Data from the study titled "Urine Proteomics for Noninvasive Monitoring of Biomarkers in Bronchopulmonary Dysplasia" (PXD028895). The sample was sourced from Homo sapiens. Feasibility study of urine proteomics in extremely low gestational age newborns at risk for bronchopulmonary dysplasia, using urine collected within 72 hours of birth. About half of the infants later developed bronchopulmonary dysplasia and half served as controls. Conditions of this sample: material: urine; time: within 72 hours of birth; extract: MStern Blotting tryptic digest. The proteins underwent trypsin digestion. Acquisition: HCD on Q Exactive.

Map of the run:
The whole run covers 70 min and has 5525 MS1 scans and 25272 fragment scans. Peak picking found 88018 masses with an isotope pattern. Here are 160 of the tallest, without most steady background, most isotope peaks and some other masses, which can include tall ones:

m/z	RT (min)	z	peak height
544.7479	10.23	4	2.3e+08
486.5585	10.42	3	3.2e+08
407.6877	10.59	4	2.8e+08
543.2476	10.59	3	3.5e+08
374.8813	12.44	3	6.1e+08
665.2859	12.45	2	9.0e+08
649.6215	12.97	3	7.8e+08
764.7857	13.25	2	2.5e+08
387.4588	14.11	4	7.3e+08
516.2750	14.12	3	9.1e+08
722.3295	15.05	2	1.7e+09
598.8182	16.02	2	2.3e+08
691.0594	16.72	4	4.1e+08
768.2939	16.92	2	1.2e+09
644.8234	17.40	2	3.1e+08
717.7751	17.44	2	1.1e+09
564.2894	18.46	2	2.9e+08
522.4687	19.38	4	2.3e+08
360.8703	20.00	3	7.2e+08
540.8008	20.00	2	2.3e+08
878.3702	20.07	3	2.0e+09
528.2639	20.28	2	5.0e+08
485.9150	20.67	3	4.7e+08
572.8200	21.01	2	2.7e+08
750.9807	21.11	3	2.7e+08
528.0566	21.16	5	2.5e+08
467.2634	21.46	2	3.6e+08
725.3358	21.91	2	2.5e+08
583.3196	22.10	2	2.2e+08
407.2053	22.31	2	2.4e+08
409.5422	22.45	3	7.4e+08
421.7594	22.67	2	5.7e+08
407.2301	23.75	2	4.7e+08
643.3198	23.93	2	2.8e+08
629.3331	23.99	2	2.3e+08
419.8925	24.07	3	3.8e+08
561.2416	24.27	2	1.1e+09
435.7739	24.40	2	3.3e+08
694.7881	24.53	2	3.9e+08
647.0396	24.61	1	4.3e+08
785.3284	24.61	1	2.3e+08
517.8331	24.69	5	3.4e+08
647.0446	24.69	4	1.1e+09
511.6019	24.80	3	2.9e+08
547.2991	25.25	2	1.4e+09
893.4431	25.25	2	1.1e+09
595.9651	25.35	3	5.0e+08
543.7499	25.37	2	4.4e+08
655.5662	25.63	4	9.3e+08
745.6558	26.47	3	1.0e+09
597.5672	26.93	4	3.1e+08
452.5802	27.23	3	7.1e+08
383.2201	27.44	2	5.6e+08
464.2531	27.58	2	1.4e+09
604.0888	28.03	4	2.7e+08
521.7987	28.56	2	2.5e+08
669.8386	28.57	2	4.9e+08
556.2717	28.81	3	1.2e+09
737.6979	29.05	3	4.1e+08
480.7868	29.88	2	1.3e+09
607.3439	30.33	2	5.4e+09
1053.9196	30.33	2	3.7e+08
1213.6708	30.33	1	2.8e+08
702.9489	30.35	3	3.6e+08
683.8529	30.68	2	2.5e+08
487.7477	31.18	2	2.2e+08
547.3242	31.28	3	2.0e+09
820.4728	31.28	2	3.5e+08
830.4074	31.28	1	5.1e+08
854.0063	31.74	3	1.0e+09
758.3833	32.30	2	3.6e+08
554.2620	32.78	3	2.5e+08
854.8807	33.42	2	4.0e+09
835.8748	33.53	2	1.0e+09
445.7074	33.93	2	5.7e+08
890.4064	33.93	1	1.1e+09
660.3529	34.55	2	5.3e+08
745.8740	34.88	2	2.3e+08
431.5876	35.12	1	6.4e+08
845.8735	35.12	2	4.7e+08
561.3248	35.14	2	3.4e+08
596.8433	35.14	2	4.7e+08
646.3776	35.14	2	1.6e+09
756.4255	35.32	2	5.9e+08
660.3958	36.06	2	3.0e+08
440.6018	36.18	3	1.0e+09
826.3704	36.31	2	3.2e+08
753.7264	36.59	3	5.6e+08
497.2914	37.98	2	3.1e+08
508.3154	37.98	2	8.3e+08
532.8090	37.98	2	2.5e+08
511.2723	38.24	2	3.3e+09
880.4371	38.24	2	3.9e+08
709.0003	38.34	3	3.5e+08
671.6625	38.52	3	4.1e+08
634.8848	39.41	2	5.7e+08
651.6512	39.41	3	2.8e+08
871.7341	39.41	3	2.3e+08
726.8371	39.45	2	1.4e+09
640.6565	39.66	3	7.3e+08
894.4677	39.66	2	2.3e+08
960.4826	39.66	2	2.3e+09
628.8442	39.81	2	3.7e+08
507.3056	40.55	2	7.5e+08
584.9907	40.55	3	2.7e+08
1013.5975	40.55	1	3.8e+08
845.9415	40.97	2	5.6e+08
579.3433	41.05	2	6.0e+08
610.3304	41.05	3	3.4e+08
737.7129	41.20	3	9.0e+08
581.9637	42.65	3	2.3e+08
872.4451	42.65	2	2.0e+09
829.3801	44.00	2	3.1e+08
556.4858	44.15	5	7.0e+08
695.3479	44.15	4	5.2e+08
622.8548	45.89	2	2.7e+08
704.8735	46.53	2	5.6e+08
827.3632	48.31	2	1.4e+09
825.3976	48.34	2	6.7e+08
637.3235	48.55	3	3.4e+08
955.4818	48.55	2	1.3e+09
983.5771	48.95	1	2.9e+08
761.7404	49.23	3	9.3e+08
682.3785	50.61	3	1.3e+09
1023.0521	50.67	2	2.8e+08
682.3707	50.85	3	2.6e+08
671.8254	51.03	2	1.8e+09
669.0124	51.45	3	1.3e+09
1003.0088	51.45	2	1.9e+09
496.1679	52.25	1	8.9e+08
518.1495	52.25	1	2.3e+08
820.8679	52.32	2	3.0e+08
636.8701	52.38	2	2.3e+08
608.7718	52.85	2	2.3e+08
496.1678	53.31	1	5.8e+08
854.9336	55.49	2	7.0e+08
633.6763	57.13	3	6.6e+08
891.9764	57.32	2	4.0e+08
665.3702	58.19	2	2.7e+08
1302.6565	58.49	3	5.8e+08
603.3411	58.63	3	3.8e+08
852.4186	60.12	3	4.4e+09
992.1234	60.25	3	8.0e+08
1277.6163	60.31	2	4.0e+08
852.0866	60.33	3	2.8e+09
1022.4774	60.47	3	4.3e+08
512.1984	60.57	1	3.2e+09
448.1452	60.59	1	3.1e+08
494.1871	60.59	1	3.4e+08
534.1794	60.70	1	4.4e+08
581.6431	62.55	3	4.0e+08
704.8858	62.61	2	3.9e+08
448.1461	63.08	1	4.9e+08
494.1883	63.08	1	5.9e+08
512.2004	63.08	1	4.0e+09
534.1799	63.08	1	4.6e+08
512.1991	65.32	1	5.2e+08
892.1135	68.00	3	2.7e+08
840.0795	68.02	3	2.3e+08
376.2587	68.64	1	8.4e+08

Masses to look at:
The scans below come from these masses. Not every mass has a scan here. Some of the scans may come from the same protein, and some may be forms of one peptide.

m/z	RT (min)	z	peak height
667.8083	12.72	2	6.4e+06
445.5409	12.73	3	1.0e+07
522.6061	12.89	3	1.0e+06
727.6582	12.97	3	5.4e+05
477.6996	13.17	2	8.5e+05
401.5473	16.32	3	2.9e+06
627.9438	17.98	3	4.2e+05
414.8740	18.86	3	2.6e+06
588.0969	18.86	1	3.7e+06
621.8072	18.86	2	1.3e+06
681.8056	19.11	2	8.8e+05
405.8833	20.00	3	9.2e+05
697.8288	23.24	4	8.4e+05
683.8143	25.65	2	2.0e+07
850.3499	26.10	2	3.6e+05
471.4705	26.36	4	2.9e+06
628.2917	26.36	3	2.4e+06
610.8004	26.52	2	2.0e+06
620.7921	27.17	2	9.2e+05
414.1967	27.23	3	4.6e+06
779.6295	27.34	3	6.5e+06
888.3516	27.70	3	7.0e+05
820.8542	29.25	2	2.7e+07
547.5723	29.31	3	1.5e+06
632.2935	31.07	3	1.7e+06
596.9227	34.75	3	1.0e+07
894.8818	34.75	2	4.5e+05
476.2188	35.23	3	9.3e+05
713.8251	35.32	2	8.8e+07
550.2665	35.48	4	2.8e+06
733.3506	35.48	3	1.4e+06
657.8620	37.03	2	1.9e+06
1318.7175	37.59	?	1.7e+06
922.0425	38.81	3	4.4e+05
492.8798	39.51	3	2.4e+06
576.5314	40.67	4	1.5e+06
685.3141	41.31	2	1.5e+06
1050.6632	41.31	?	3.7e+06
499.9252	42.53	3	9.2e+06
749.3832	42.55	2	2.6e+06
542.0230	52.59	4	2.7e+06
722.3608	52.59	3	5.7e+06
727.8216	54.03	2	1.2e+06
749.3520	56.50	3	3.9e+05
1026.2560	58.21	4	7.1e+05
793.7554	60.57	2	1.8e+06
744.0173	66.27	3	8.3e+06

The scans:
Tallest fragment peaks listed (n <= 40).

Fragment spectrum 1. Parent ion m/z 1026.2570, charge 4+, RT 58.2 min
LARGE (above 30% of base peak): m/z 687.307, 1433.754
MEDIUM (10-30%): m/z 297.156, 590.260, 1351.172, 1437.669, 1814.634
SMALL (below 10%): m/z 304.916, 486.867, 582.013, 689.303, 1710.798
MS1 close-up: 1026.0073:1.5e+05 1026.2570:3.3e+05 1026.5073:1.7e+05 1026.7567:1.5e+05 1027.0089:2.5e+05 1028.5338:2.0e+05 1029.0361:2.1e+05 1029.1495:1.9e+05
Rank 1: ITSVVQQHQEALVPAQPQLNVC(+57.02)NWAVMNWAPPGC(+57.02)EK via the M+2 peak
Assignment confidence: 0.55
Protein: N-acetylgalactosamine-6-sulfatase (GALNS, P34059), if the peptide is right
Matched peaks: y6 687.307, b13 1433.754, y5 590.260, internal-PAQ 297.156

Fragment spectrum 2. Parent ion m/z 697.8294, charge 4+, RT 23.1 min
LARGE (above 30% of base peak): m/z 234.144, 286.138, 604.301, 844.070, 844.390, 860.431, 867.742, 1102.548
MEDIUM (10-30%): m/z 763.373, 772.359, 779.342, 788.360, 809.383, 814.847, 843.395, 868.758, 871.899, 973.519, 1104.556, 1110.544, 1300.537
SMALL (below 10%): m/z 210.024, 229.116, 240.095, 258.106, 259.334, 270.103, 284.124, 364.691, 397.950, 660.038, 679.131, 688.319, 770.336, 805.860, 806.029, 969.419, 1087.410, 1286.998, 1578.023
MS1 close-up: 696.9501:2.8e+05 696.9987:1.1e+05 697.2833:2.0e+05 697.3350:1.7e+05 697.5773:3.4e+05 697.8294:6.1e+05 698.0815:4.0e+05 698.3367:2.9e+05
Rank 1: GEAGGQAEAREN(+0.98)GEEAKELPGETLESK via the M+1 peak
Assignment confidence: 0.85
Protein: Cell growth regulator with EF hand domain protein 1 (CGREF1, Q99674)
Matched peaks: y8 860.431, y25^3 867.742, y10 1102.548, y24^3 844.070, y2 234.144, y8-NH3 843.395, y9 973.519, y7 763.373, b3-H2O 240.095, b3 258.106, internal-PGE 284.124

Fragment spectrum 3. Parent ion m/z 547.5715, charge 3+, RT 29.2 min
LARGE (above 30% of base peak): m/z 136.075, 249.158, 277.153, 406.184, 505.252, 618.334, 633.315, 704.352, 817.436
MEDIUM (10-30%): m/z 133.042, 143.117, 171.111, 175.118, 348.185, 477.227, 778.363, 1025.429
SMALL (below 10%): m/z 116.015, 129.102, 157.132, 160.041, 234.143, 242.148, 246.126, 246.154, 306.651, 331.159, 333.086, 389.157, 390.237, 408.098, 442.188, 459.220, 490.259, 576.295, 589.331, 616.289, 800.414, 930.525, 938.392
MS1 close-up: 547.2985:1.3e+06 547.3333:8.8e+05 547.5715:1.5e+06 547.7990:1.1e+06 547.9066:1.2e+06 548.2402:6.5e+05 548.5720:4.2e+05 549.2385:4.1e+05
Rank 1: AVLDGC(+57.02)SC(+57.02)C(+57.02)LVC(+57.02)AR
Assignment confidence: 0.99
Protein: CCN family member 3 (CCN3, P48745)
Matched peaks: y4 505.252, y3 406.184, y5 618.334, y6 778.363, a2 143.117, Imm-C(cam) 133.042, b2 171.111, y8 1025.429, y1 175.118, y7 938.392, y3-NH3 389.157, internal-DGC(+57.02) 333.086, y2 246.154, internal-C(+57.02)SC(+57.02) 408.098

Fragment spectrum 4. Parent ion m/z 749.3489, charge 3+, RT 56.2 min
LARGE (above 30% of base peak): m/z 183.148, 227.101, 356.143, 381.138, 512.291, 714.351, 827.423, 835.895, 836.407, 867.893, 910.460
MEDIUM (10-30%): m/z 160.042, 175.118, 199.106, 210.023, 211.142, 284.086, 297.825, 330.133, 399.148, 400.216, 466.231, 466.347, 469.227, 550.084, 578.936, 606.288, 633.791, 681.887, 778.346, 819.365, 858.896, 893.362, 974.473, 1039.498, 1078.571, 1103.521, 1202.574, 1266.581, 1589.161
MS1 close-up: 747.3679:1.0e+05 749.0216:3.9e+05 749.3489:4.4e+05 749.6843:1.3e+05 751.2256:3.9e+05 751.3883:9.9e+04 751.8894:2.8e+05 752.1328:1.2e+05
Rank 1: EGDPIPEELYEM(+15.99)LSDHSIR
Assignment confidence: 0.99
Protein: Platelet-derived growth factor subunit B (PDGFB, P01127)
Matched peaks: y14^2 867.893, y14-CH4SO^2 835.895, internal-PEE 356.143, y4 512.291, b4-H2O 381.138, y6 714.351, y7 827.423, y13^2 819.365, b3-H2O 284.086, b4 399.148, y8 974.473, internal-IPEE 469.227, y10-CH4SO 1202.574, y10 1266.581, y1 175.118, y9 1103.521, y10^2 633.791, y14-H2O^2 858.896

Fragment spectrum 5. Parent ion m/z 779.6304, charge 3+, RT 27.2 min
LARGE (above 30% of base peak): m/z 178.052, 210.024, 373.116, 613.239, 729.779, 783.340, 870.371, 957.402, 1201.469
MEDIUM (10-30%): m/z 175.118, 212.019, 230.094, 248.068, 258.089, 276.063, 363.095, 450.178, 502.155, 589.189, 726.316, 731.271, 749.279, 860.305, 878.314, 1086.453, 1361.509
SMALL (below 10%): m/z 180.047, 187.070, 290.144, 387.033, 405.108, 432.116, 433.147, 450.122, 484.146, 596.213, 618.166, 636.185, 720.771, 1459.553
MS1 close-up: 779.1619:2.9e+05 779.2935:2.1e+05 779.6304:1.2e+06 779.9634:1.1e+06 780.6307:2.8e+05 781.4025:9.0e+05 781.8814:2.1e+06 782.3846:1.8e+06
Rank 1: GESC(+57.02)SDLEPC(+57.02)DESSGLYC(+57.02)DR via the M+1 peak
Assignment confidence: 0.99
Protein: CCN family member 3 (CCN3, P48745)
Matched peaks: y4 613.239, y8 957.402, y12^2 729.779, y7 870.371, y6 783.340, y10 1201.469, internal-PC(+57.02)D 373.116, y1 175.118, y9 1086.453, y11 1361.509, internal-PC(+57.02) 258.089, y3 450.178, internal-EPC(+57.02)D 502.155, y5 726.316, internal-PC(+57.02)-CO 230.094, b8 878.314, internal-C(+57.02)D 276.063, internal-C(+57.02)SD 363.095, internal-PC(+57.02)DES 589.189, internal-SC(+57.02) 248.068, b7 749.279, b8-H2O 860.305, b2 187.070, y4-NH3 596.213, internal-C(+57.02)DE 405.108, y3-NH3 433.147, b6 636.185, y2 290.144, y12-H2O^2 720.771

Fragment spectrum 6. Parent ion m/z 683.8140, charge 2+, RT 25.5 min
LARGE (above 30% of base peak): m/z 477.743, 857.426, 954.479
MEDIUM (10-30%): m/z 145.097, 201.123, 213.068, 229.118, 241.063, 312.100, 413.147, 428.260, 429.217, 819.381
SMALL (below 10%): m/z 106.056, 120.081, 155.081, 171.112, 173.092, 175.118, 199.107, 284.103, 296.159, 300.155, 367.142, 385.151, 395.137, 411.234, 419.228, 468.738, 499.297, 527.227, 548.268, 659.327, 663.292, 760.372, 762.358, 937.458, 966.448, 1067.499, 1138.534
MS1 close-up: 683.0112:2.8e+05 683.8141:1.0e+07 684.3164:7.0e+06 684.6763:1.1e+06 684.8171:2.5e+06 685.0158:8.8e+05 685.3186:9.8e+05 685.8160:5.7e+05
Rank 1: C(+39.99)PATPPTC(+57.02)APGVR
Assignment confidence: 0.75
Protein: CCN family member 3 (CCN3, P48745), if the peptide is right
Matched peaks: y9^2 477.743, y9 954.479, y8 857.426, b2 241.063, y8^2 429.217, internal-AT-CO 145.097, b3 312.100, b4 413.147, y4 428.260, a2 213.068, y7 760.372, b4-H2O 395.137, internal-AT 173.092, y6 659.327, a4 385.151, a3 284.103, y5 499.297, y1 175.118, y9-NH3 937.458, y9-H2O^2 468.738, internal-PPTC(+57.02)A 527.227, internal-TPP 296.159, internal-TP 199.107, internal-PG 155.081, internal-TP-CO 171.112, y4-NH3 411.234

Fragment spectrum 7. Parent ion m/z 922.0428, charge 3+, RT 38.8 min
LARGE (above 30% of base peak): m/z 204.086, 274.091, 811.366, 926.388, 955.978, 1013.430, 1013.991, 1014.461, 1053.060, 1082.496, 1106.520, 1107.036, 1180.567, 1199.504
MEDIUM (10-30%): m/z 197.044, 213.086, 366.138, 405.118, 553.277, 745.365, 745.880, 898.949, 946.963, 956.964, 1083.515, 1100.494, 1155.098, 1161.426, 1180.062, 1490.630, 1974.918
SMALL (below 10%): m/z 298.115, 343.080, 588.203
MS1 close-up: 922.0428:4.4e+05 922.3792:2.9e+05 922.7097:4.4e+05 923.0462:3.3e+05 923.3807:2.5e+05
Rank 1: N(+0.98)GDGQTSGAC(+57.02)PDLYQWSDGSNSQYR
Assignment confidence: 0.85
Protein: Chondrolectin (CHODL, Q9H9P2)
Matched peaks: y9 1013.430, y7 811.366, y10 1199.504, y8 926.388, y12 1490.630, b12 1161.426, y4 553.277

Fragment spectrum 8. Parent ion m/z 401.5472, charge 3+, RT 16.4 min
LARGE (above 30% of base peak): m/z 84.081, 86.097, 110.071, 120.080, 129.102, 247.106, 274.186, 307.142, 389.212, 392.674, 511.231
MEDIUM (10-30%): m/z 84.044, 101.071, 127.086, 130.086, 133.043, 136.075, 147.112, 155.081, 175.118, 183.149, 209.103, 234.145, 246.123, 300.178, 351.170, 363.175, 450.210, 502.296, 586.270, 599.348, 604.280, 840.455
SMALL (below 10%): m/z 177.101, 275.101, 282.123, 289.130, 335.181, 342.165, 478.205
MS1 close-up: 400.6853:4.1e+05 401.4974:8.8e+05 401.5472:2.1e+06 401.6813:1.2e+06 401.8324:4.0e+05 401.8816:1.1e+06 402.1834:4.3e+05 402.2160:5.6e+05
Rank 1: GPAHPGSPIDVR
Assignment confidence: 0.99
Protein: Carboxypeptidase A1 (CPA1, P15085)
Matched peaks: y2 274.186, Imm-H 110.071, y3 389.212, Imm-L/I 86.097, b7 604.280, a2 127.086, y1 175.118, internal-AH 209.103, y5 599.348, y8 840.455, y5^2 300.178, y4 502.296, b7-H2O 586.270, b2 155.081, b4 363.175, b8^2 351.170, b8-H2O^2 342.165, y6-NH3^2 335.181

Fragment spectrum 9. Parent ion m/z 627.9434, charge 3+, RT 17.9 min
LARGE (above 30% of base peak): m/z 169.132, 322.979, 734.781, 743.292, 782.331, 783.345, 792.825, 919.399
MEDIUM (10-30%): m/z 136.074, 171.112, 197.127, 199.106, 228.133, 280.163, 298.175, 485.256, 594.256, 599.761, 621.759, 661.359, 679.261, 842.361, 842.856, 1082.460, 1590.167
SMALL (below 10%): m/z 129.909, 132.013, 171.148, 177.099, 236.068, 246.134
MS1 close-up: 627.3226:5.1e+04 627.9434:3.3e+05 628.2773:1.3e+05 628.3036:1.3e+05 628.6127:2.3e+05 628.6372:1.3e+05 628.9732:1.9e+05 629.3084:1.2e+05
Rank 1: TPVVQDC(+57.02)YHGDGQSYR
Assignment confidence: 0.99
Protein: Plasminogen (PLG, P00747)
Matched peaks: y13^2 792.825, y12-NH3^2 734.781, internal-PV-CO 169.132, y8 919.399, y12^2 743.292, y14^2+i 842.856, a2 171.112, y15^3 594.256, y11^2 679.261, b2 199.106, b3-H2O 280.163, y14^2 842.361, internal-VQ 228.133, internal-PV 197.127, y9 1082.460, Imm-Y 136.074, b3 298.175

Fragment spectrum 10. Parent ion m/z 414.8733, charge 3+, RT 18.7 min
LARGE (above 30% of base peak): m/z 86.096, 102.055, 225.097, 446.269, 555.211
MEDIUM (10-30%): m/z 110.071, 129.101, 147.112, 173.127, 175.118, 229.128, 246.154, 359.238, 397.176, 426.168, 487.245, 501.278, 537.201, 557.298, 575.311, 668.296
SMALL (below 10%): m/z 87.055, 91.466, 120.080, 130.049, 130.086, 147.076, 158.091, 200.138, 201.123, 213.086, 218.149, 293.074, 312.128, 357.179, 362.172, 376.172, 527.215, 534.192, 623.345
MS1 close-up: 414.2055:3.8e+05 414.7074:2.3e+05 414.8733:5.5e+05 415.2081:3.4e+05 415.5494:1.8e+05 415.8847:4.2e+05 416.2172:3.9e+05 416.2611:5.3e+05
Rank 1: SHSGGELESLAR
Assignment confidence: 0.99
Protein: Platelet-derived growth factor subunit B (PDGFB, P01127)
Matched peaks: Imm-L/I 86.096, y4 446.269, b6 555.211, Imm-E 102.055, b2 225.097, y5 575.311, y2 246.154, y1 175.118, y5-H2O 557.298, y3 359.238, Imm-H 110.071, b7 668.296, internal-SL-CO 173.127, b6-H2O 537.201, y2-NH3 229.128, b5 426.168, a6 527.215, internal-SL 201.123, y1-NH3 158.091, b3 312.128

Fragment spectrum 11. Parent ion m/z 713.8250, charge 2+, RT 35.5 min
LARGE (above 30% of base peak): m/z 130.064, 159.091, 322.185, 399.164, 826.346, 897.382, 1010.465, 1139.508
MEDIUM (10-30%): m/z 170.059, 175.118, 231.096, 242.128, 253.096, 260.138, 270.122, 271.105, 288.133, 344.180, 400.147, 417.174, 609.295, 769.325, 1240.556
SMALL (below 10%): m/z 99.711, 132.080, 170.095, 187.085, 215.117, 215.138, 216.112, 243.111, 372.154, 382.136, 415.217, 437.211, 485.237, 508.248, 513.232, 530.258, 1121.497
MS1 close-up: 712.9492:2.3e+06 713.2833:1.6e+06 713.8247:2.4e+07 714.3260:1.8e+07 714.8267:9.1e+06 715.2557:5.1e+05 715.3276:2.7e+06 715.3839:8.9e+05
Rank 1: WTELAGC(+57.02)TADFR
Assignment confidence: 0.99
Protein: Vesicular integral-membrane protein VIP36 (LMAN2, Q12907)
Matched peaks: y2 322.185, y7 826.346, y8 897.382, Imm-W 159.091, y10 1139.508, y9 1010.465, b3-H2O 399.164, b2-H2O 270.122, y11 1240.556, b2 288.133, b3 417.174, a2 260.138, y6 769.325, y5 609.295, y1 175.118, internal-TE 231.096, internal-TEL 344.180, y10-H2O 1121.497, y3 437.211, y4 508.248, internal-TELA 415.217, b4 530.258

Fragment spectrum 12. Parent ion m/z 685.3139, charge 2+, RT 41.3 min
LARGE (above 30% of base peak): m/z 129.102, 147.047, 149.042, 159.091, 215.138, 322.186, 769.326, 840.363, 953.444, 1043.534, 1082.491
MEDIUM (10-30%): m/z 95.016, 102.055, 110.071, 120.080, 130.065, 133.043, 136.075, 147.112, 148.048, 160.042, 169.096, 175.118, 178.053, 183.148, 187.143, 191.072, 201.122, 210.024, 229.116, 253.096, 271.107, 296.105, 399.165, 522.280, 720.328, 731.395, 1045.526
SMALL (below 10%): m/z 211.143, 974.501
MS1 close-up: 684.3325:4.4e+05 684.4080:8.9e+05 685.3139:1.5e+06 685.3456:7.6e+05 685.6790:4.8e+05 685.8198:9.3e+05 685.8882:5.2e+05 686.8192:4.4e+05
Relative to scan 11, this peptide measures about 57.02 Da lighter. Shared peaks include that scan's y1 and y2. Moved by the same mass: that scan's y7 to 769.326, y8 to 840.363, y9 to 953.444, y10 to 1082.491.
Rank 1: WTELAGCTADFR
Assignment confidence: 0.99
Protein: Vesicular integral-membrane protein VIP36 (LMAN2, Q12907)
Matched peaks: y8 840.363, y2 322.186, Imm-W 159.091, y7 769.326, y10 1082.491, y9 953.444, Imm-F 120.080, y1 175.118, b3-H2O 399.165, Imm-E 102.055

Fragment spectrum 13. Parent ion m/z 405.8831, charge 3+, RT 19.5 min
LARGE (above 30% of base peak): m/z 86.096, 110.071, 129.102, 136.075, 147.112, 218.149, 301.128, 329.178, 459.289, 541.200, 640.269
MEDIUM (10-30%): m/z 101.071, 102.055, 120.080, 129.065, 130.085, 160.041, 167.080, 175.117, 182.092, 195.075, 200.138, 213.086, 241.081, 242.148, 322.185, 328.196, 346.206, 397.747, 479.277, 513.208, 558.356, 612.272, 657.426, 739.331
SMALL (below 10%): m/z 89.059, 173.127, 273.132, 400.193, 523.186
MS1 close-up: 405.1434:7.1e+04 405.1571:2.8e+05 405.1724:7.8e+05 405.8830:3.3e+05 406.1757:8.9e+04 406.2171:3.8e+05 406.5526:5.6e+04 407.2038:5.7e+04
Rank 1: EEYHVVIQAK
Assignment confidence: 0.99
Protein: Cadherin-11 (CDH11, P55287)
Matched peaks: Imm-L/I 86.096, Imm-H 110.071, b4-H2O 541.200, y1-H2O 129.102, internal-YH 301.128, y3-NH3 329.178, y4 459.289, y1 147.112, Imm-Y 136.075, b5-H2O 640.269, y2 218.149, y7^2 397.747, a1 102.055, y3-H2O 328.196, y5 558.356, y6 657.426, y3 346.206, y1-NH3 130.085, internal-IQ 242.148, b2-H2O 241.081, b6-H2O 739.331, Imm-Q 101.071, y2-H2O 200.138, y8^2 479.277, internal-YHV 400.193, internal-YH-CO 273.132

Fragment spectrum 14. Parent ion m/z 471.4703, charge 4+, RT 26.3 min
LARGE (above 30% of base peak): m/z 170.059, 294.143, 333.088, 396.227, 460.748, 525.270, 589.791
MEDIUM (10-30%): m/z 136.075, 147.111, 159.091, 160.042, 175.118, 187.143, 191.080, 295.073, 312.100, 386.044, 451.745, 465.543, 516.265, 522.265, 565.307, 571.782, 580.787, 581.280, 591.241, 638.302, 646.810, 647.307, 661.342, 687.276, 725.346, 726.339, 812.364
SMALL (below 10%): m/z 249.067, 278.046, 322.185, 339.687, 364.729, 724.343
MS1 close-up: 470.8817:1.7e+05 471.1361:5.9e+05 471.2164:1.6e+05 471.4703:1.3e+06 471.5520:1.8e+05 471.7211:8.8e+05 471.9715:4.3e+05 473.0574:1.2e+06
Rank 1: MKDTDNEEEIREAFR
Assignment confidence: 0.99
Protein: Calmodulin-like protein 3 (CALML3, P27482)
Matched peaks: y8^2 525.270, y7^2 460.748, y6^2 396.227, y9^2 589.791, y1 175.118, y9-H2O^2 580.787, y8-H2O^2 516.265, y10^2+i 647.307, y9-NH3^2 581.280, y7-H2O^2 451.745, y5-NH3 661.342, y10^2 646.810, y13^2 812.364, y4 522.265, y10-NH3^2 638.302, b5 591.241, b6-H2O 687.276, y2 322.185, y5^2 339.687

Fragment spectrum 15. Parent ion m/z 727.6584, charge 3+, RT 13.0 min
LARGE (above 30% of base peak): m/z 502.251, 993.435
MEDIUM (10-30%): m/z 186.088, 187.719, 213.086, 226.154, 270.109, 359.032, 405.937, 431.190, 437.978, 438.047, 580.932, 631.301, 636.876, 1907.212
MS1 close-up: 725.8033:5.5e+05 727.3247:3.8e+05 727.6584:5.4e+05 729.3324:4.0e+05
Rank 1: GQGEQGSTGGTNISSTSEPKEE via the M+1 peak
Assignment confidence: 0.60
Protein: Extracellular matrix protein 1 (ECM1, Q16610), if the peptide is right
Matched peaks: y4 502.251, y9 993.435, internal-PK 226.154, y5 631.301, b2 186.088

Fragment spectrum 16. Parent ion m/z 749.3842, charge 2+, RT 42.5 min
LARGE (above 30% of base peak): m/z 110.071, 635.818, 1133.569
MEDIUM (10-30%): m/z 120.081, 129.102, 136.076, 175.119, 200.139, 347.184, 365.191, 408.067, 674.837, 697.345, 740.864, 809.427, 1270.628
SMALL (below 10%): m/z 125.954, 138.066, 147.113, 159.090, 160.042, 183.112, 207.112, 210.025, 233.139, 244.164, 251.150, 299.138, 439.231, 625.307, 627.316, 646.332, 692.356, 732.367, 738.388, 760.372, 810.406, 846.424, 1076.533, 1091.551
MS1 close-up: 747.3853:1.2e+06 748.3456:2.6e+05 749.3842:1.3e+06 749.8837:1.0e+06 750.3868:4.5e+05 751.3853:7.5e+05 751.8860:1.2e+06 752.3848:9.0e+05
Rank 1: NLHGD(-18.01)GIALWYTR
Assignment confidence: 0.85
Protein: Vesicular integral-membrane protein VIP36 (LMAN2, Q12907)
Matched peaks: y11^2 635.818, y10 1133.569, Imm-H 110.071, a2 200.139, y11 1270.628, Imm-Y 136.076, b3-H2O 347.184, y1 175.119, b3 365.191, precursor-NH3^2 740.864, y6 809.427, y5 738.388, y3 439.231, Imm-W 159.090, b8 760.372, y4 625.307, y12^2 692.356, internal-LH 251.150

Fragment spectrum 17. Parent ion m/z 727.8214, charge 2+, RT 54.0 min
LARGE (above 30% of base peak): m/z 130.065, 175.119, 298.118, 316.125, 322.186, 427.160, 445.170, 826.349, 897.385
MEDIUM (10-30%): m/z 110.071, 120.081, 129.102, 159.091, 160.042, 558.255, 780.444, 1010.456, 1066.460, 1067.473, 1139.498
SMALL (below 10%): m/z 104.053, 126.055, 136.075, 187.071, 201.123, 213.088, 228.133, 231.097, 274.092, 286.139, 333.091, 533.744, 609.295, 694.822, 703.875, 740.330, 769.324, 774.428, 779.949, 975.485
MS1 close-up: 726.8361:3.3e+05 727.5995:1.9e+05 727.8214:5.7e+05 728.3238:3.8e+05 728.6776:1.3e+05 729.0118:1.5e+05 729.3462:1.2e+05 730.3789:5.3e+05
Compared with scan 11, the neutral mass is about 27.99 Da heavier. Recurring here: that scan's y1, y2, y5, y6, y7, y8, y9 and y10. Shifted by that mass: scan 11's b2 to 316.125, b3 to 445.170, b4 to 558.255.
Rank 1: (+27.99)-WTELAGC(+57.02)TADFR
Assignment confidence: 0.90
Protein: Vesicular integral-membrane protein VIP36 (LMAN2, Q12907)
Matched peaks: y7 826.349, y8 897.385, y2 322.186, b3-H2O 427.160, b3 445.170, b2-H2O 298.118, b2 316.125, y1 175.119, y9 1010.456, Imm-W 159.091, Imm-F 120.081, b4 558.255, y10 1139.498, y6 769.324, internal-TE 231.097, internal-AD 187.071, y5 609.295, internal-TE-H2O 213.088

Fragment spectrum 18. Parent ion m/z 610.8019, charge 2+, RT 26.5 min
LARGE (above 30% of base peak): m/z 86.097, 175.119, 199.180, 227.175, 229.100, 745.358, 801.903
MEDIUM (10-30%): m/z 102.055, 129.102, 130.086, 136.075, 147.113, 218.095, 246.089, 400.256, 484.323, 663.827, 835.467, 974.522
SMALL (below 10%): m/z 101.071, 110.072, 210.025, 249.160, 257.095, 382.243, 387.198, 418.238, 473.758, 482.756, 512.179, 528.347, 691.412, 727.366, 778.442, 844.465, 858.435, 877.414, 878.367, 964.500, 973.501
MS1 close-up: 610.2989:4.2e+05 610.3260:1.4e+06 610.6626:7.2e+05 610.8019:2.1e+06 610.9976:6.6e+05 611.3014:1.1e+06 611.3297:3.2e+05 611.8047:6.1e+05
Rank 1: C(+39.99)IEGSYKGPVK
Assignment confidence: 0.75
Protein: Attractin (ATRN, O75882), if the peptide is right
Matched peaks: Imm-L/I 86.097, a2 229.100, Imm-E 102.055, y1-H2O 129.102, y1 147.113, y4 400.256, Imm-Y 136.075, y8 835.467, y1-NH3 130.086, y8^2 418.238, y9-H2O^2 473.758, y4-H2O 382.243, b2 257.095, b8 878.367, y5 528.347, y6 691.412, y7 778.442, y9^2 482.756, y9 964.500, b5-H2O 512.179

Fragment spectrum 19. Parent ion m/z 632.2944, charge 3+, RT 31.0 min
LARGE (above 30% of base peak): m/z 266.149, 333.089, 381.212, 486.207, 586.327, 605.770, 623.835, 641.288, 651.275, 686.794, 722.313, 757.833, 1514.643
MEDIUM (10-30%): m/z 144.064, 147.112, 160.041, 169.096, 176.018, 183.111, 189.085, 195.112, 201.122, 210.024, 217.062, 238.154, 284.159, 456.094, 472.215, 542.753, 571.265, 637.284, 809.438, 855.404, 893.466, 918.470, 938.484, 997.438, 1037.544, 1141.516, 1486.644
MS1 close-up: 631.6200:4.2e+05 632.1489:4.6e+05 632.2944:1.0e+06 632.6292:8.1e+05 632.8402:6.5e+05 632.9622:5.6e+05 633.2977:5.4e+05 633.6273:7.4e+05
Rank 1: ARPHSDFC(+57.02)LGC(+57.02)AAAPPAP
Assignment confidence: 0.90
Protein: Tumor necrosis factor receptor superfamily member 12A (TNFRSF12A, Q9NP84)
Matched peaks: y4 381.212, b12^2 686.794, b13^2 722.313, b11^2 651.275, y3-H2O 266.149, b14^2 757.833, b8^2 486.207, b14 1514.643, y3 284.159, b10^2 571.265, y2-H2O 169.096, b9^2 542.753, b10 1141.516

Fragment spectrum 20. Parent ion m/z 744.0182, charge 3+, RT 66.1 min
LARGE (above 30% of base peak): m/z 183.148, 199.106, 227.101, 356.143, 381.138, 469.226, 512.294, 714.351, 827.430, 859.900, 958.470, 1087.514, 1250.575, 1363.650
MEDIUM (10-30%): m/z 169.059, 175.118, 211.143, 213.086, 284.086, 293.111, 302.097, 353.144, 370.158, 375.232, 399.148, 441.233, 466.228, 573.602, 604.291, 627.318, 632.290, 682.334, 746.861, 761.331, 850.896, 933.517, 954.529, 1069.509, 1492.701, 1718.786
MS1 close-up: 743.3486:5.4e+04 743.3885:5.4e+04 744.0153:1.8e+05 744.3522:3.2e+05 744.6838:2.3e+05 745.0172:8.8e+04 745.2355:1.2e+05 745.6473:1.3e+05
Relative to scan 4, this peptide measures about 15.99 Da lighter. Shared peaks include scan 4's b4, y1, y4, y6 and y7. Shifted by that mass, divided by the ion's charge: scan 4's y8 to 958.470, y9 to 1087.514, y10 to 1250.575, y14^2 to 859.900.
Rank 1: EGDPIPEELYEMLSDHSIR
Assignment confidence: 0.99
Protein: Platelet-derived growth factor subunit B (PDGFB, P01127)
Matched peaks: y14^2 859.900, internal-PEE 356.143, y10 1250.575, internal-PI-CO 183.148, y9 1087.514, y4 512.294, y6 714.351, y8 958.470, internal-PE 227.101, b4-H2O 381.138, y7 827.430, internal-IPEE 469.226, internal-PE-CO 199.106, y11 1363.650, b3-H2O 284.086, internal-PEELYE 761.331, y12 1492.701, y1 175.118, y5 627.318, internal-PEELY 632.290, b3 302.097, y3 375.232, internal-PI 211.143, y12^2 746.861, y14 1718.786, b2-H2O 169.059, b4 399.148, internal-YE 293.111, y14-H2O^2 850.896, internal-DP 213.086, y11^2 682.334, y9-H2O 1069.509

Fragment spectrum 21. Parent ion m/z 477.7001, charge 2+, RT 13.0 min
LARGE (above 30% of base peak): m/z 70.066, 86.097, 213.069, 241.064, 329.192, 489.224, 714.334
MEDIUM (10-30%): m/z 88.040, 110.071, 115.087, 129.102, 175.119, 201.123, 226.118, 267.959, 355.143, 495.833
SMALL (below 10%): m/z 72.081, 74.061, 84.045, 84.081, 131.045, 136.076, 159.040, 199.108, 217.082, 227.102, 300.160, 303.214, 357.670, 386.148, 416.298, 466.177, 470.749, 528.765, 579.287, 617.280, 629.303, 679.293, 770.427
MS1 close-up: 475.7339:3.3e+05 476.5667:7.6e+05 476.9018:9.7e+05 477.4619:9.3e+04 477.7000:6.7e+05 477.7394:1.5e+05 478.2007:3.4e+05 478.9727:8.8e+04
Rank 1: C(+39.99)PPQC(+57.02)PGR
Assignment confidence: 0.75
Protein: CCN family member 3 (CCN3, P48745), if the peptide is right
Matched peaks: a2 213.069, Imm-P 70.066, y3 329.192, y6 714.334, b2 241.064, y4 489.224, y1 175.119, internal-PQ 226.118, Imm-Q-NH3 84.045, y5 617.280, y6^2 357.670, b4 466.177, internal-PQC(+57.02) 386.148

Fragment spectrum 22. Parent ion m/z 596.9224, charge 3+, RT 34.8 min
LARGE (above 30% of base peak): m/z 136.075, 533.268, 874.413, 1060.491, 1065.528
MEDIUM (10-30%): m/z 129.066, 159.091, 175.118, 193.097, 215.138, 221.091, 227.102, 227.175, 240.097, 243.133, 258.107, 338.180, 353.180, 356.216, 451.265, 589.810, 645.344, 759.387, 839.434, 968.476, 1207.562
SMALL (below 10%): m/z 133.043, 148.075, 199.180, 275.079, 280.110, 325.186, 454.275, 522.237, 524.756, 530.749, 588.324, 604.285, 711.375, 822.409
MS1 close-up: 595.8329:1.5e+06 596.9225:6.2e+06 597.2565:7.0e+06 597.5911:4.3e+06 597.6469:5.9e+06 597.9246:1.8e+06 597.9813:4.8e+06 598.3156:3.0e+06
Rank 1: YGSGGC(+57.02)FWDNGHLYR
Assignment confidence: 0.99
Protein: Phosphoinositide-3-kinase-interacting protein 1 (PIK3IP1, Q96FE7)
Matched peaks: Imm-Y 136.075, y7 874.413, y8 1060.491, y6 759.387, b2 221.091, y3 451.265, y5 645.344, y9 1207.562, y2 338.180, a2 193.097, y1 175.118, Imm-W 159.091, internal-GGC(+57.02) 275.079, y4 588.324, y8^2 530.749, y9^2 604.285, y8-NH3^2 522.237, Imm-C(cam) 133.043

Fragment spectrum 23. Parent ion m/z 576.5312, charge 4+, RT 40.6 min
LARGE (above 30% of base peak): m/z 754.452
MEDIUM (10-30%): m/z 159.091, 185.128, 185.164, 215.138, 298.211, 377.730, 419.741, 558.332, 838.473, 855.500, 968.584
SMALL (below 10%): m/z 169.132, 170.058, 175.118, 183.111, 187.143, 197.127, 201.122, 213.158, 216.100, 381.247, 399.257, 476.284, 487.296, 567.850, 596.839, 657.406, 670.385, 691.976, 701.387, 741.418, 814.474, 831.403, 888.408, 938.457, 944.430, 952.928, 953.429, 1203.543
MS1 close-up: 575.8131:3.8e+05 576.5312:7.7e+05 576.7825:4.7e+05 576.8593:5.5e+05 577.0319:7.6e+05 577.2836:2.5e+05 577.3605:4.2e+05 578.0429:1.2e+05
Rank 1: LVWEDTLDKYC(+57.02)DREYAVK
Assignment confidence: 0.60
Protein: a variant or close relative of Extracellular matrix protein 1 (ECM1, Q16610), if the peptide is right
Matched peaks: a2 185.164, Imm-W 159.091, y15^2+i 953.429, b2 213.158, y14^2 888.408, y15^2 952.928, y15-NH3^2 944.430, y9 1203.543

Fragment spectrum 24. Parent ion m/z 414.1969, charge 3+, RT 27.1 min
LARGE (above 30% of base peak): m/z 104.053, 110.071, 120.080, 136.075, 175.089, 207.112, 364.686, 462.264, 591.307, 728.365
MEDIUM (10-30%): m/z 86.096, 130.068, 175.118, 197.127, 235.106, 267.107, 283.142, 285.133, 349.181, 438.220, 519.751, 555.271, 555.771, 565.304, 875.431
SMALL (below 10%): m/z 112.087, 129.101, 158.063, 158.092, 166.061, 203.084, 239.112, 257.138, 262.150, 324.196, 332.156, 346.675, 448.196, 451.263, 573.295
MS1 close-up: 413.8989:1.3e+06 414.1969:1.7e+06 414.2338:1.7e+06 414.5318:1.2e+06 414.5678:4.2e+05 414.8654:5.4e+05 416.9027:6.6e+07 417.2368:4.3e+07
Rank 1: MAYFHELSSR
Assignment confidence: 0.99
Protein: Chondrolectin (CHODL, Q9H9P2)
Matched peaks: Imm-M 104.053, Imm-H 110.071, y5 591.307, y6^2 364.686, Imm-Y 136.075, y6 728.365, y4 462.264, a2 175.089, internal-AY-CO 207.112, Imm-F 120.080, y7^2 438.220, y7 875.431, y3 349.181, internal-FH 285.133, y1 175.118, Imm-L/I 86.096, internal-AY 235.106, y8^2 519.751, internal-HE 267.107, y9^2+i 555.771, y9^2 555.271, b2 203.084, y5-H2O 573.295, internal-FH-CO 257.138, internal-YFH 448.196, y1-NH3 158.092, internal-HE-CO 239.112, y3-NH3 332.156, Imm-R-NH3 112.087, y2 262.150

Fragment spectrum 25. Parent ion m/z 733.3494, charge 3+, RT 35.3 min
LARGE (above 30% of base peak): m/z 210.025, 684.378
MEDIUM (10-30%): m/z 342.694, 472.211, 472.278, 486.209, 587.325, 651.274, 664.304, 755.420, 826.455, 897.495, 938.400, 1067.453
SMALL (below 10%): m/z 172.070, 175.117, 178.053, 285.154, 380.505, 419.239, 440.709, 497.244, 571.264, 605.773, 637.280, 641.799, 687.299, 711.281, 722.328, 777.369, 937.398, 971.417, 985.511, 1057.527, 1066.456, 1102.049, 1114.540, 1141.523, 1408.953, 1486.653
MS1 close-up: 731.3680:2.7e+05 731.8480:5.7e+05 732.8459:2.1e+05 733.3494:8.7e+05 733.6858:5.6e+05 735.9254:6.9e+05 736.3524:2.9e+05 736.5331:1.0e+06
Relative to scan 19, the neutral mass is about 303.16 Da heavier. Recurring here: that scan's b8^2, b10, b10^2, b11^2 and b13^2. Shifted by that mass: scan 19's y3 to 587.325 (y5 here), y4 to 684.378 (y6 here).
Rank 1: ARPHSDFC(+57.02)LGC(+57.02)AAAPPAPFR
Assignment confidence: 0.99
Protein: Tumor necrosis factor receptor superfamily member 12A (TNFRSF12A, Q9NP84)
Matched peaks: y6 684.378, y8 826.455, y5 587.325, y6^2 342.694, b8^2 486.209, y7 755.420, y9 897.495, b9-NH3 1067.453, b11^2 651.274, b6 664.304, y10 1057.527, b10 1141.523, b10^2 571.264, y11 1114.540, b8 971.417, y3 419.239, b13^2 722.328, y1 175.117

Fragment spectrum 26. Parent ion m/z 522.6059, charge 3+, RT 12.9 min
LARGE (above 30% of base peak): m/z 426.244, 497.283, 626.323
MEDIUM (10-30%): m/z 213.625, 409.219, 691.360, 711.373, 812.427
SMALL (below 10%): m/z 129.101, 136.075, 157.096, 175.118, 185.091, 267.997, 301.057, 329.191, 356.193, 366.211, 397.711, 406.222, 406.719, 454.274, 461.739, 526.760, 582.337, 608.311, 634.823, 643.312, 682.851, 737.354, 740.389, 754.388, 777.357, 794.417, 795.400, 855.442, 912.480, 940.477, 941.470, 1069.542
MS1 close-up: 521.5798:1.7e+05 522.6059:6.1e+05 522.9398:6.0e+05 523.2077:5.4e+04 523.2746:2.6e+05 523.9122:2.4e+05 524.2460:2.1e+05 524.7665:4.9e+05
Rank 1: SPLRQETQEAPGPR
Assignment confidence: 0.99
Protein: Cell growth regulator with EF hand domain protein 1 (CGREF1, Q99674)
Matched peaks: y4 426.244, y6 626.323, y5 497.283, b6 711.373, y4^2 213.625, y4-NH3 409.219, y12^2 691.360, b7 812.427, b2 185.091, b7^2 406.719, y3 329.191, y11^2 634.823, y7 754.388, a2 157.096, b6^2 356.193, b7-H2O 794.417, b8-H2O^2 461.739, y1 175.118, b9-NH3^2 526.760, y7-NH3 737.354, b5 582.337, y6-H2O 608.311, b7-H2O^2 397.711, y8 855.442, y12-NH3^2 682.851, b8 940.477, b9 1069.542, a8 912.480, b4 454.274, b7-NH3 795.400

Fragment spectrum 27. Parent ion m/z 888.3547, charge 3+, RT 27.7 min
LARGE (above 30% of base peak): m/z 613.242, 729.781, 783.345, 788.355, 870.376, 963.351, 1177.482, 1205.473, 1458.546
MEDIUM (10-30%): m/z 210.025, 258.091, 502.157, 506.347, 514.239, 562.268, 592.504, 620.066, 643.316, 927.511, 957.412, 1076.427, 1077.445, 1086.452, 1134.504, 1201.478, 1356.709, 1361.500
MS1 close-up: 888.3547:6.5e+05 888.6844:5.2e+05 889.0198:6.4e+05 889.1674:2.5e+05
Rank 1: (+43.01)-QRGESC(+57.02)SDLEPC(+57.02)DESSGLYC(+57.02)DR
Assignment confidence: 0.85
Protein: CCN family member 3 (CCN3, P48745)
Matched peaks: y12 1458.546, b8 963.351, b10 1205.473, y12^2 729.781, y6 783.345, y4 613.242, y7 870.376, a10 1177.482, y8 957.412, y10 1201.478, y11 1361.500, internal-EPC(+57.02)D 502.157, b9 1076.427, y9 1086.452, internal-PC(+57.02) 258.091, b4 514.239

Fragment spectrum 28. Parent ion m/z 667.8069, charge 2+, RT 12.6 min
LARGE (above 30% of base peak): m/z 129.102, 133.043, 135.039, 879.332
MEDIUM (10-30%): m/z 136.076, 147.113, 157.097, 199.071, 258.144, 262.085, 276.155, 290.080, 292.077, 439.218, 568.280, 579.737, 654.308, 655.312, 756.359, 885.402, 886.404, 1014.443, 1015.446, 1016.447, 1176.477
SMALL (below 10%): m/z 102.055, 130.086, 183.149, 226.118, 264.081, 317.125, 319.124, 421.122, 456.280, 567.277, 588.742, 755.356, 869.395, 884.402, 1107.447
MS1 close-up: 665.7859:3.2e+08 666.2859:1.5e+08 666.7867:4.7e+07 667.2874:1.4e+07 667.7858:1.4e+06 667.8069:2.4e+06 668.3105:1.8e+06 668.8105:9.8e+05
Rank 1: KVEVPGEC(+57.02)C(+57.02)EK
Assignment confidence: 0.90
Protein: CCN family member 3 (CCN3, P48745)
Matched peaks: y1-H2O 129.102, Imm-C(cam) 133.043, y7 879.332, y1 147.113, y2-H2O 258.144, y2 276.155, y1-NH3 130.086, y9 1107.447, Imm-E 102.055, b4 456.280

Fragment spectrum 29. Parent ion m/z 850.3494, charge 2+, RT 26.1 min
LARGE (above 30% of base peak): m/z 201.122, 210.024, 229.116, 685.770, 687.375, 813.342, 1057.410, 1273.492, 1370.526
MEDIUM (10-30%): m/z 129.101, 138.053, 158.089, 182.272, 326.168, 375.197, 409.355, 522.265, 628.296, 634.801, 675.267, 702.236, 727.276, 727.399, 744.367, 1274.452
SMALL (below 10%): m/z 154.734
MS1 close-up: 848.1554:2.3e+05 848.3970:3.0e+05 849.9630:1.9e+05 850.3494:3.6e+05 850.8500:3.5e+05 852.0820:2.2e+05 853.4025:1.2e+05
Rank 1: VETPSEEDC(+57.02)MFGNGK
Assignment confidence: 0.99
Protein: Plasminogen (PLG, P00747)
Matched peaks: b2 229.116, y12 1370.526, y12^2 685.770, y11 1273.492, y9 1057.410, a2 201.122, y7 813.342, y5 522.265, y13-H2O^2 727.276, y4 375.197, y1-H2O 129.101

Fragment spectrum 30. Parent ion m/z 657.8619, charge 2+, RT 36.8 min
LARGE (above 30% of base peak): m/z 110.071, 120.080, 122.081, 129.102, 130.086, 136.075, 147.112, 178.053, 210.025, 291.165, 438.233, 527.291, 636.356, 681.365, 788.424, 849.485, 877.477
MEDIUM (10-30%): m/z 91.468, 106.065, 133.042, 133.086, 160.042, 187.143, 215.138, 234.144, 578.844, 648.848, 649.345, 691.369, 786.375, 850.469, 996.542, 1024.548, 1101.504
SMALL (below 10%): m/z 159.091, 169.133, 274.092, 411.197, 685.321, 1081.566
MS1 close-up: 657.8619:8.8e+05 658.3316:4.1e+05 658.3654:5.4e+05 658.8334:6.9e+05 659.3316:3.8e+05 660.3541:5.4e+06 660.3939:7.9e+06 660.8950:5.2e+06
Rank 1: (+43.01)-DRLVPGPVFGSK
Assignment confidence: 0.80
Protein: Vesicular integral-membrane protein VIP36 (LMAN2, Q12907), if the peptide is right
Matched peaks: y1-H2O 129.102, Imm-F 120.080, b4 527.291, y8 788.424, y1 147.112, b6 681.365, y4 438.233, b8 877.477, y1-NH3 130.086, a8 849.485, y3 291.165, y11^2 578.844, b9 1024.548, y2 234.144, precursor-NH3^2 649.345, precursor-H2O^2 648.848, y7 691.369, b3-NH3 411.197, b10 1081.566

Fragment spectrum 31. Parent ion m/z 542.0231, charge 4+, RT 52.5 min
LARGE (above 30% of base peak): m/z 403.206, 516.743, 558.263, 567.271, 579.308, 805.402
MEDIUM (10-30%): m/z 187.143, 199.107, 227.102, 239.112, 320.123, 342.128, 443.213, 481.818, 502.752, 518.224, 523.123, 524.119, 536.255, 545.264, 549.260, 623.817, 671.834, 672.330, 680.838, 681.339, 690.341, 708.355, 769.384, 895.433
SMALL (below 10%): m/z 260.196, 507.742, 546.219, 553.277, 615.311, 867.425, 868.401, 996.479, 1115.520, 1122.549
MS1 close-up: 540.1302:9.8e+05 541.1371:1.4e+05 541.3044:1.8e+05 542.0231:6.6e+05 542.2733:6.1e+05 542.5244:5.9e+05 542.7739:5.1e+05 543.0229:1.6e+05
Rank 1: HTDLDRFFTINPEDGFIK
Assignment confidence: 0.99
Protein: Cadherin-11 (CDH11, P55287)
Matched peaks: b9^2 567.271, b9-H2O^2 558.263, y7 805.402, y7^2 403.206, y5 579.308, b8^2 516.743, b2 239.112, b11^2+i 681.339, b7^2 443.213, b11^2 680.838, internal-PE 227.102, b11-NH3^2 672.330, y6 708.355, b10^2 623.817, internal-DGF 320.123, internal-PED 342.128, y6-H2O 690.341, b11-H2O^2 671.834, internal-PE-CO 199.107, b9-H2O 1115.520, internal-PEDGF 546.219, b7-NH3 868.401, b8-H2O^2 507.742, y2 260.196

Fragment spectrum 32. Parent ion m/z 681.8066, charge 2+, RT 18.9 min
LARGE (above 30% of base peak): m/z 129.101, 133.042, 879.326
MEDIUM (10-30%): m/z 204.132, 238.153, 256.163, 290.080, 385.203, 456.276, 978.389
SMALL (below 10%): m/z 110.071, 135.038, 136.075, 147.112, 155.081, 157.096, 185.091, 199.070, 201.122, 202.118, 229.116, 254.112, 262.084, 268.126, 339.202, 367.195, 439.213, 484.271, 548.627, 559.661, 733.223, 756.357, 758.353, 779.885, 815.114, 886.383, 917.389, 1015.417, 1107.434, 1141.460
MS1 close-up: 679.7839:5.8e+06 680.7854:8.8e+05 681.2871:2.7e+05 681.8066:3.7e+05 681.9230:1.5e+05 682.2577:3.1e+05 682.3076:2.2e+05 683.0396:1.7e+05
Rank 1: K(+27.99)VEVPGEC(+57.02)C(+57.02)EK
Assignment confidence: 0.40
Could also be: (+27.99)-KVEVPGEC(+57.02)C(+57.02)EK (0.35)
The doubt is over which residue is modified.
Protein: CCN family member 3 (CCN3, P48745), if the peptide is right
Matched peaks under the best match: y7 879.326, a1 129.101, Imm-C(cam) 133.042, a4 456.276, b3 385.203, b2-H2O 238.153, b2 256.163, y8 978.389, internal-EC(+57.02) 290.080, y1 147.112, b4 484.271, b3-H2O 367.195, internal-VE 229.116, y9 1107.434, internal-PG 155.081, internal-VE-CO 201.122, internal-PGEC(+57.02)C(+57.02)E 733.223, internal-EC(+57.02)-CO 262.084

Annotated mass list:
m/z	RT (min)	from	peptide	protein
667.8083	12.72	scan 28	KVEVPGEC(+57.02)C(+57.02)EK	CCN3
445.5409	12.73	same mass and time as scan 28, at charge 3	KVEVPGEC(+57.02)C(+57.02)EK	CCN3
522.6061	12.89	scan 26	SPLRQETQEAPGPR	CGREF1
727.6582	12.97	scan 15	GQGEQGSTGGTNISSTSEPKEE via the M+1 peak (uncertain)	ECM1, if the peptide is right
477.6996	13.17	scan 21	C(+39.99)PPQC(+57.02)PGR (uncertain)	CCN3, if the peptide is right
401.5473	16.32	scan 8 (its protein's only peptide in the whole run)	GPAHPGSPIDVR	CPA1 (rests on one peptide)
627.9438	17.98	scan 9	TPVVQDC(+57.02)YHGDGQSYR	PLG
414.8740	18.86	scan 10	SHSGGELESLAR	PDGFB
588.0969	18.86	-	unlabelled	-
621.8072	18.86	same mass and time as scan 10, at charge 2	SHSGGELESLAR	PDGFB
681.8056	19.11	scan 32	K(+27.99)VEVPGEC(+57.02)C(+57.02)EK (only a guess)	CCN3, if the peptide is right
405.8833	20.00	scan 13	EEYHVVIQAK	CDH11
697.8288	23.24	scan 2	GEAGGQAEAREN(+0.98)GEEAKELPGETLESK via the M+1 peak	CGREF1
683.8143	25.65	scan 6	C(+39.99)PATPPTC(+57.02)APGVR (uncertain)	CCN3, if the peptide is right
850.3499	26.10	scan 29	VETPSEEDC(+57.02)MFGNGK	PLG
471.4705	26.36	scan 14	MKDTDNEEEIREAFR	CALML3
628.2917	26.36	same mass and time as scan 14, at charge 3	MKDTDNEEEIREAFR	CALML3
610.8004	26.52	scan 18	C(+39.99)IEGSYKGPVK (uncertain)	ATRN, if the peptide is right
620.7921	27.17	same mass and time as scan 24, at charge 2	MAYFHELSSR	CHODL
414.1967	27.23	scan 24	MAYFHELSSR	CHODL
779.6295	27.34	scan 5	GESC(+57.02)SDLEPC(+57.02)DESSGLYC(+57.02)DR via the M+1 peak	CCN3
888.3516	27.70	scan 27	(+43.01)-QRGESC(+57.02)SDLEPC(+57.02)DESSGLYC(+57.02)DR	CCN3
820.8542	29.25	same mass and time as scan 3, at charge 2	AVLDGC(+57.02)SC(+57.02)C(+57.02)LVC(+57.02)AR	CCN3
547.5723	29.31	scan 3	AVLDGC(+57.02)SC(+57.02)C(+57.02)LVC(+57.02)AR	CCN3
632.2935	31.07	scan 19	ARPHSDFC(+57.02)LGC(+57.02)AAAPPAP	TNFRSF12A
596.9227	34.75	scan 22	YGSGGC(+57.02)FWDNGHLYR	PIK3IP1
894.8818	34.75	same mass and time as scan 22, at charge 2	YGSGGC(+57.02)FWDNGHLYR	PIK3IP1
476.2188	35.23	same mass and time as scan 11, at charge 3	WTELAGC(+57.02)TADFR	LMAN2
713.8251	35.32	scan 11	WTELAGC(+57.02)TADFR	LMAN2
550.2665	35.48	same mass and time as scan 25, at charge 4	ARPHSDFC(+57.02)LGC(+57.02)AAAPPAPFR	TNFRSF12A
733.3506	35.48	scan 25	ARPHSDFC(+57.02)LGC(+57.02)AAAPPAPFR	TNFRSF12A
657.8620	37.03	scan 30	(+43.01)-DRLVPGPVFGSK (uncertain)	LMAN2, if the peptide is right
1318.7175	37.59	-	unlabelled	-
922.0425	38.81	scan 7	N(+0.98)GDGQTSGAC(+57.02)PDLYQWSDGSNSQYR	CHODL
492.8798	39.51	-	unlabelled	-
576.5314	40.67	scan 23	LVWEDTLDKYC(+57.02)DREYAVK (uncertain)	a variant or close relative of ECM1, if the peptide is right
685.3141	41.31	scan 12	WTELAGCTADFR	LMAN2
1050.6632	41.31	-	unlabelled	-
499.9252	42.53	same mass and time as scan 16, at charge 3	NLHGD(-18.01)GIALWYTR	LMAN2
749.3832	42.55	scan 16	NLHGD(-18.01)GIALWYTR	LMAN2
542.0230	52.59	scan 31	HTDLDRFFTINPEDGFIK	CDH11
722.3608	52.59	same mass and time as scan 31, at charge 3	HTDLDRFFTINPEDGFIK	CDH11
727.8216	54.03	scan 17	(+27.99)-WTELAGC(+57.02)TADFR	LMAN2
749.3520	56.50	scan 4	EGDPIPEELYEM(+15.99)LSDHSIR	PDGFB
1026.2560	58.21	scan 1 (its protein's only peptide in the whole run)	ITSVVQQHQEALVPAQPQLNVC(+57.02)NWAVMNWAPPGC(+57.02)EK via the M+2 peak (uncertain)	GALNS, if the peptide is right (rests on one peptide)
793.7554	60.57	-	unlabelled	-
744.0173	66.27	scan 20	EGDPIPEELYEMLSDHSIR	PDGFB

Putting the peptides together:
- Scans 2 and 26: 2 peptides of Cell growth regulator with EF hand domain protein 1 (CGREF1, Q99674). These scans cover residues 175-188 and 274-300 of its 318 residues.
- Scans 3, 5, 27 and 28: 4 peptides of CCN family member 3 (CCN3, P48745). These scans cover residues 56-91 and 160-170 of its 357 residues. Scans 6, 21 and 32 may belong here too.
- Scans 4, 10 and 20: 2 peptides of Platelet-derived growth factor subunit B (PDGFB, P01127). These scans cover residues 21-39 and 67-78 of its 241 residues.
- Scans 7 and 24: 2 peptides of Chondrolectin (CHODL, Q9H9P2). These scans cover residues 42-51 and 106-130 of its 273 residues.
- Scans 9 and 29: 2 peptides of Plasminogen (PLG, P00747). These scans cover residues 371-386 and 473-487 of its 810 residues.
- Scans 11, 12, 16 and 17: 2 peptides of Vesicular integral-membrane protein VIP36 (LMAN2, Q12907). These scans cover residues 127-139 and 196-207 of its 356 residues. Scan 30 may belong here too.
- Scans 13 and 31: 2 peptides of Cadherin-11 (CDH11, P55287). These scans cover residues 230-239 and 424-441 of its 796 residues.
- Scans 19 and 25: 2 peptides of Tumor necrosis factor receptor superfamily member 12A (TNFRSF12A, Q9NP84). These scans cover residues 57-76 of its 129 residues.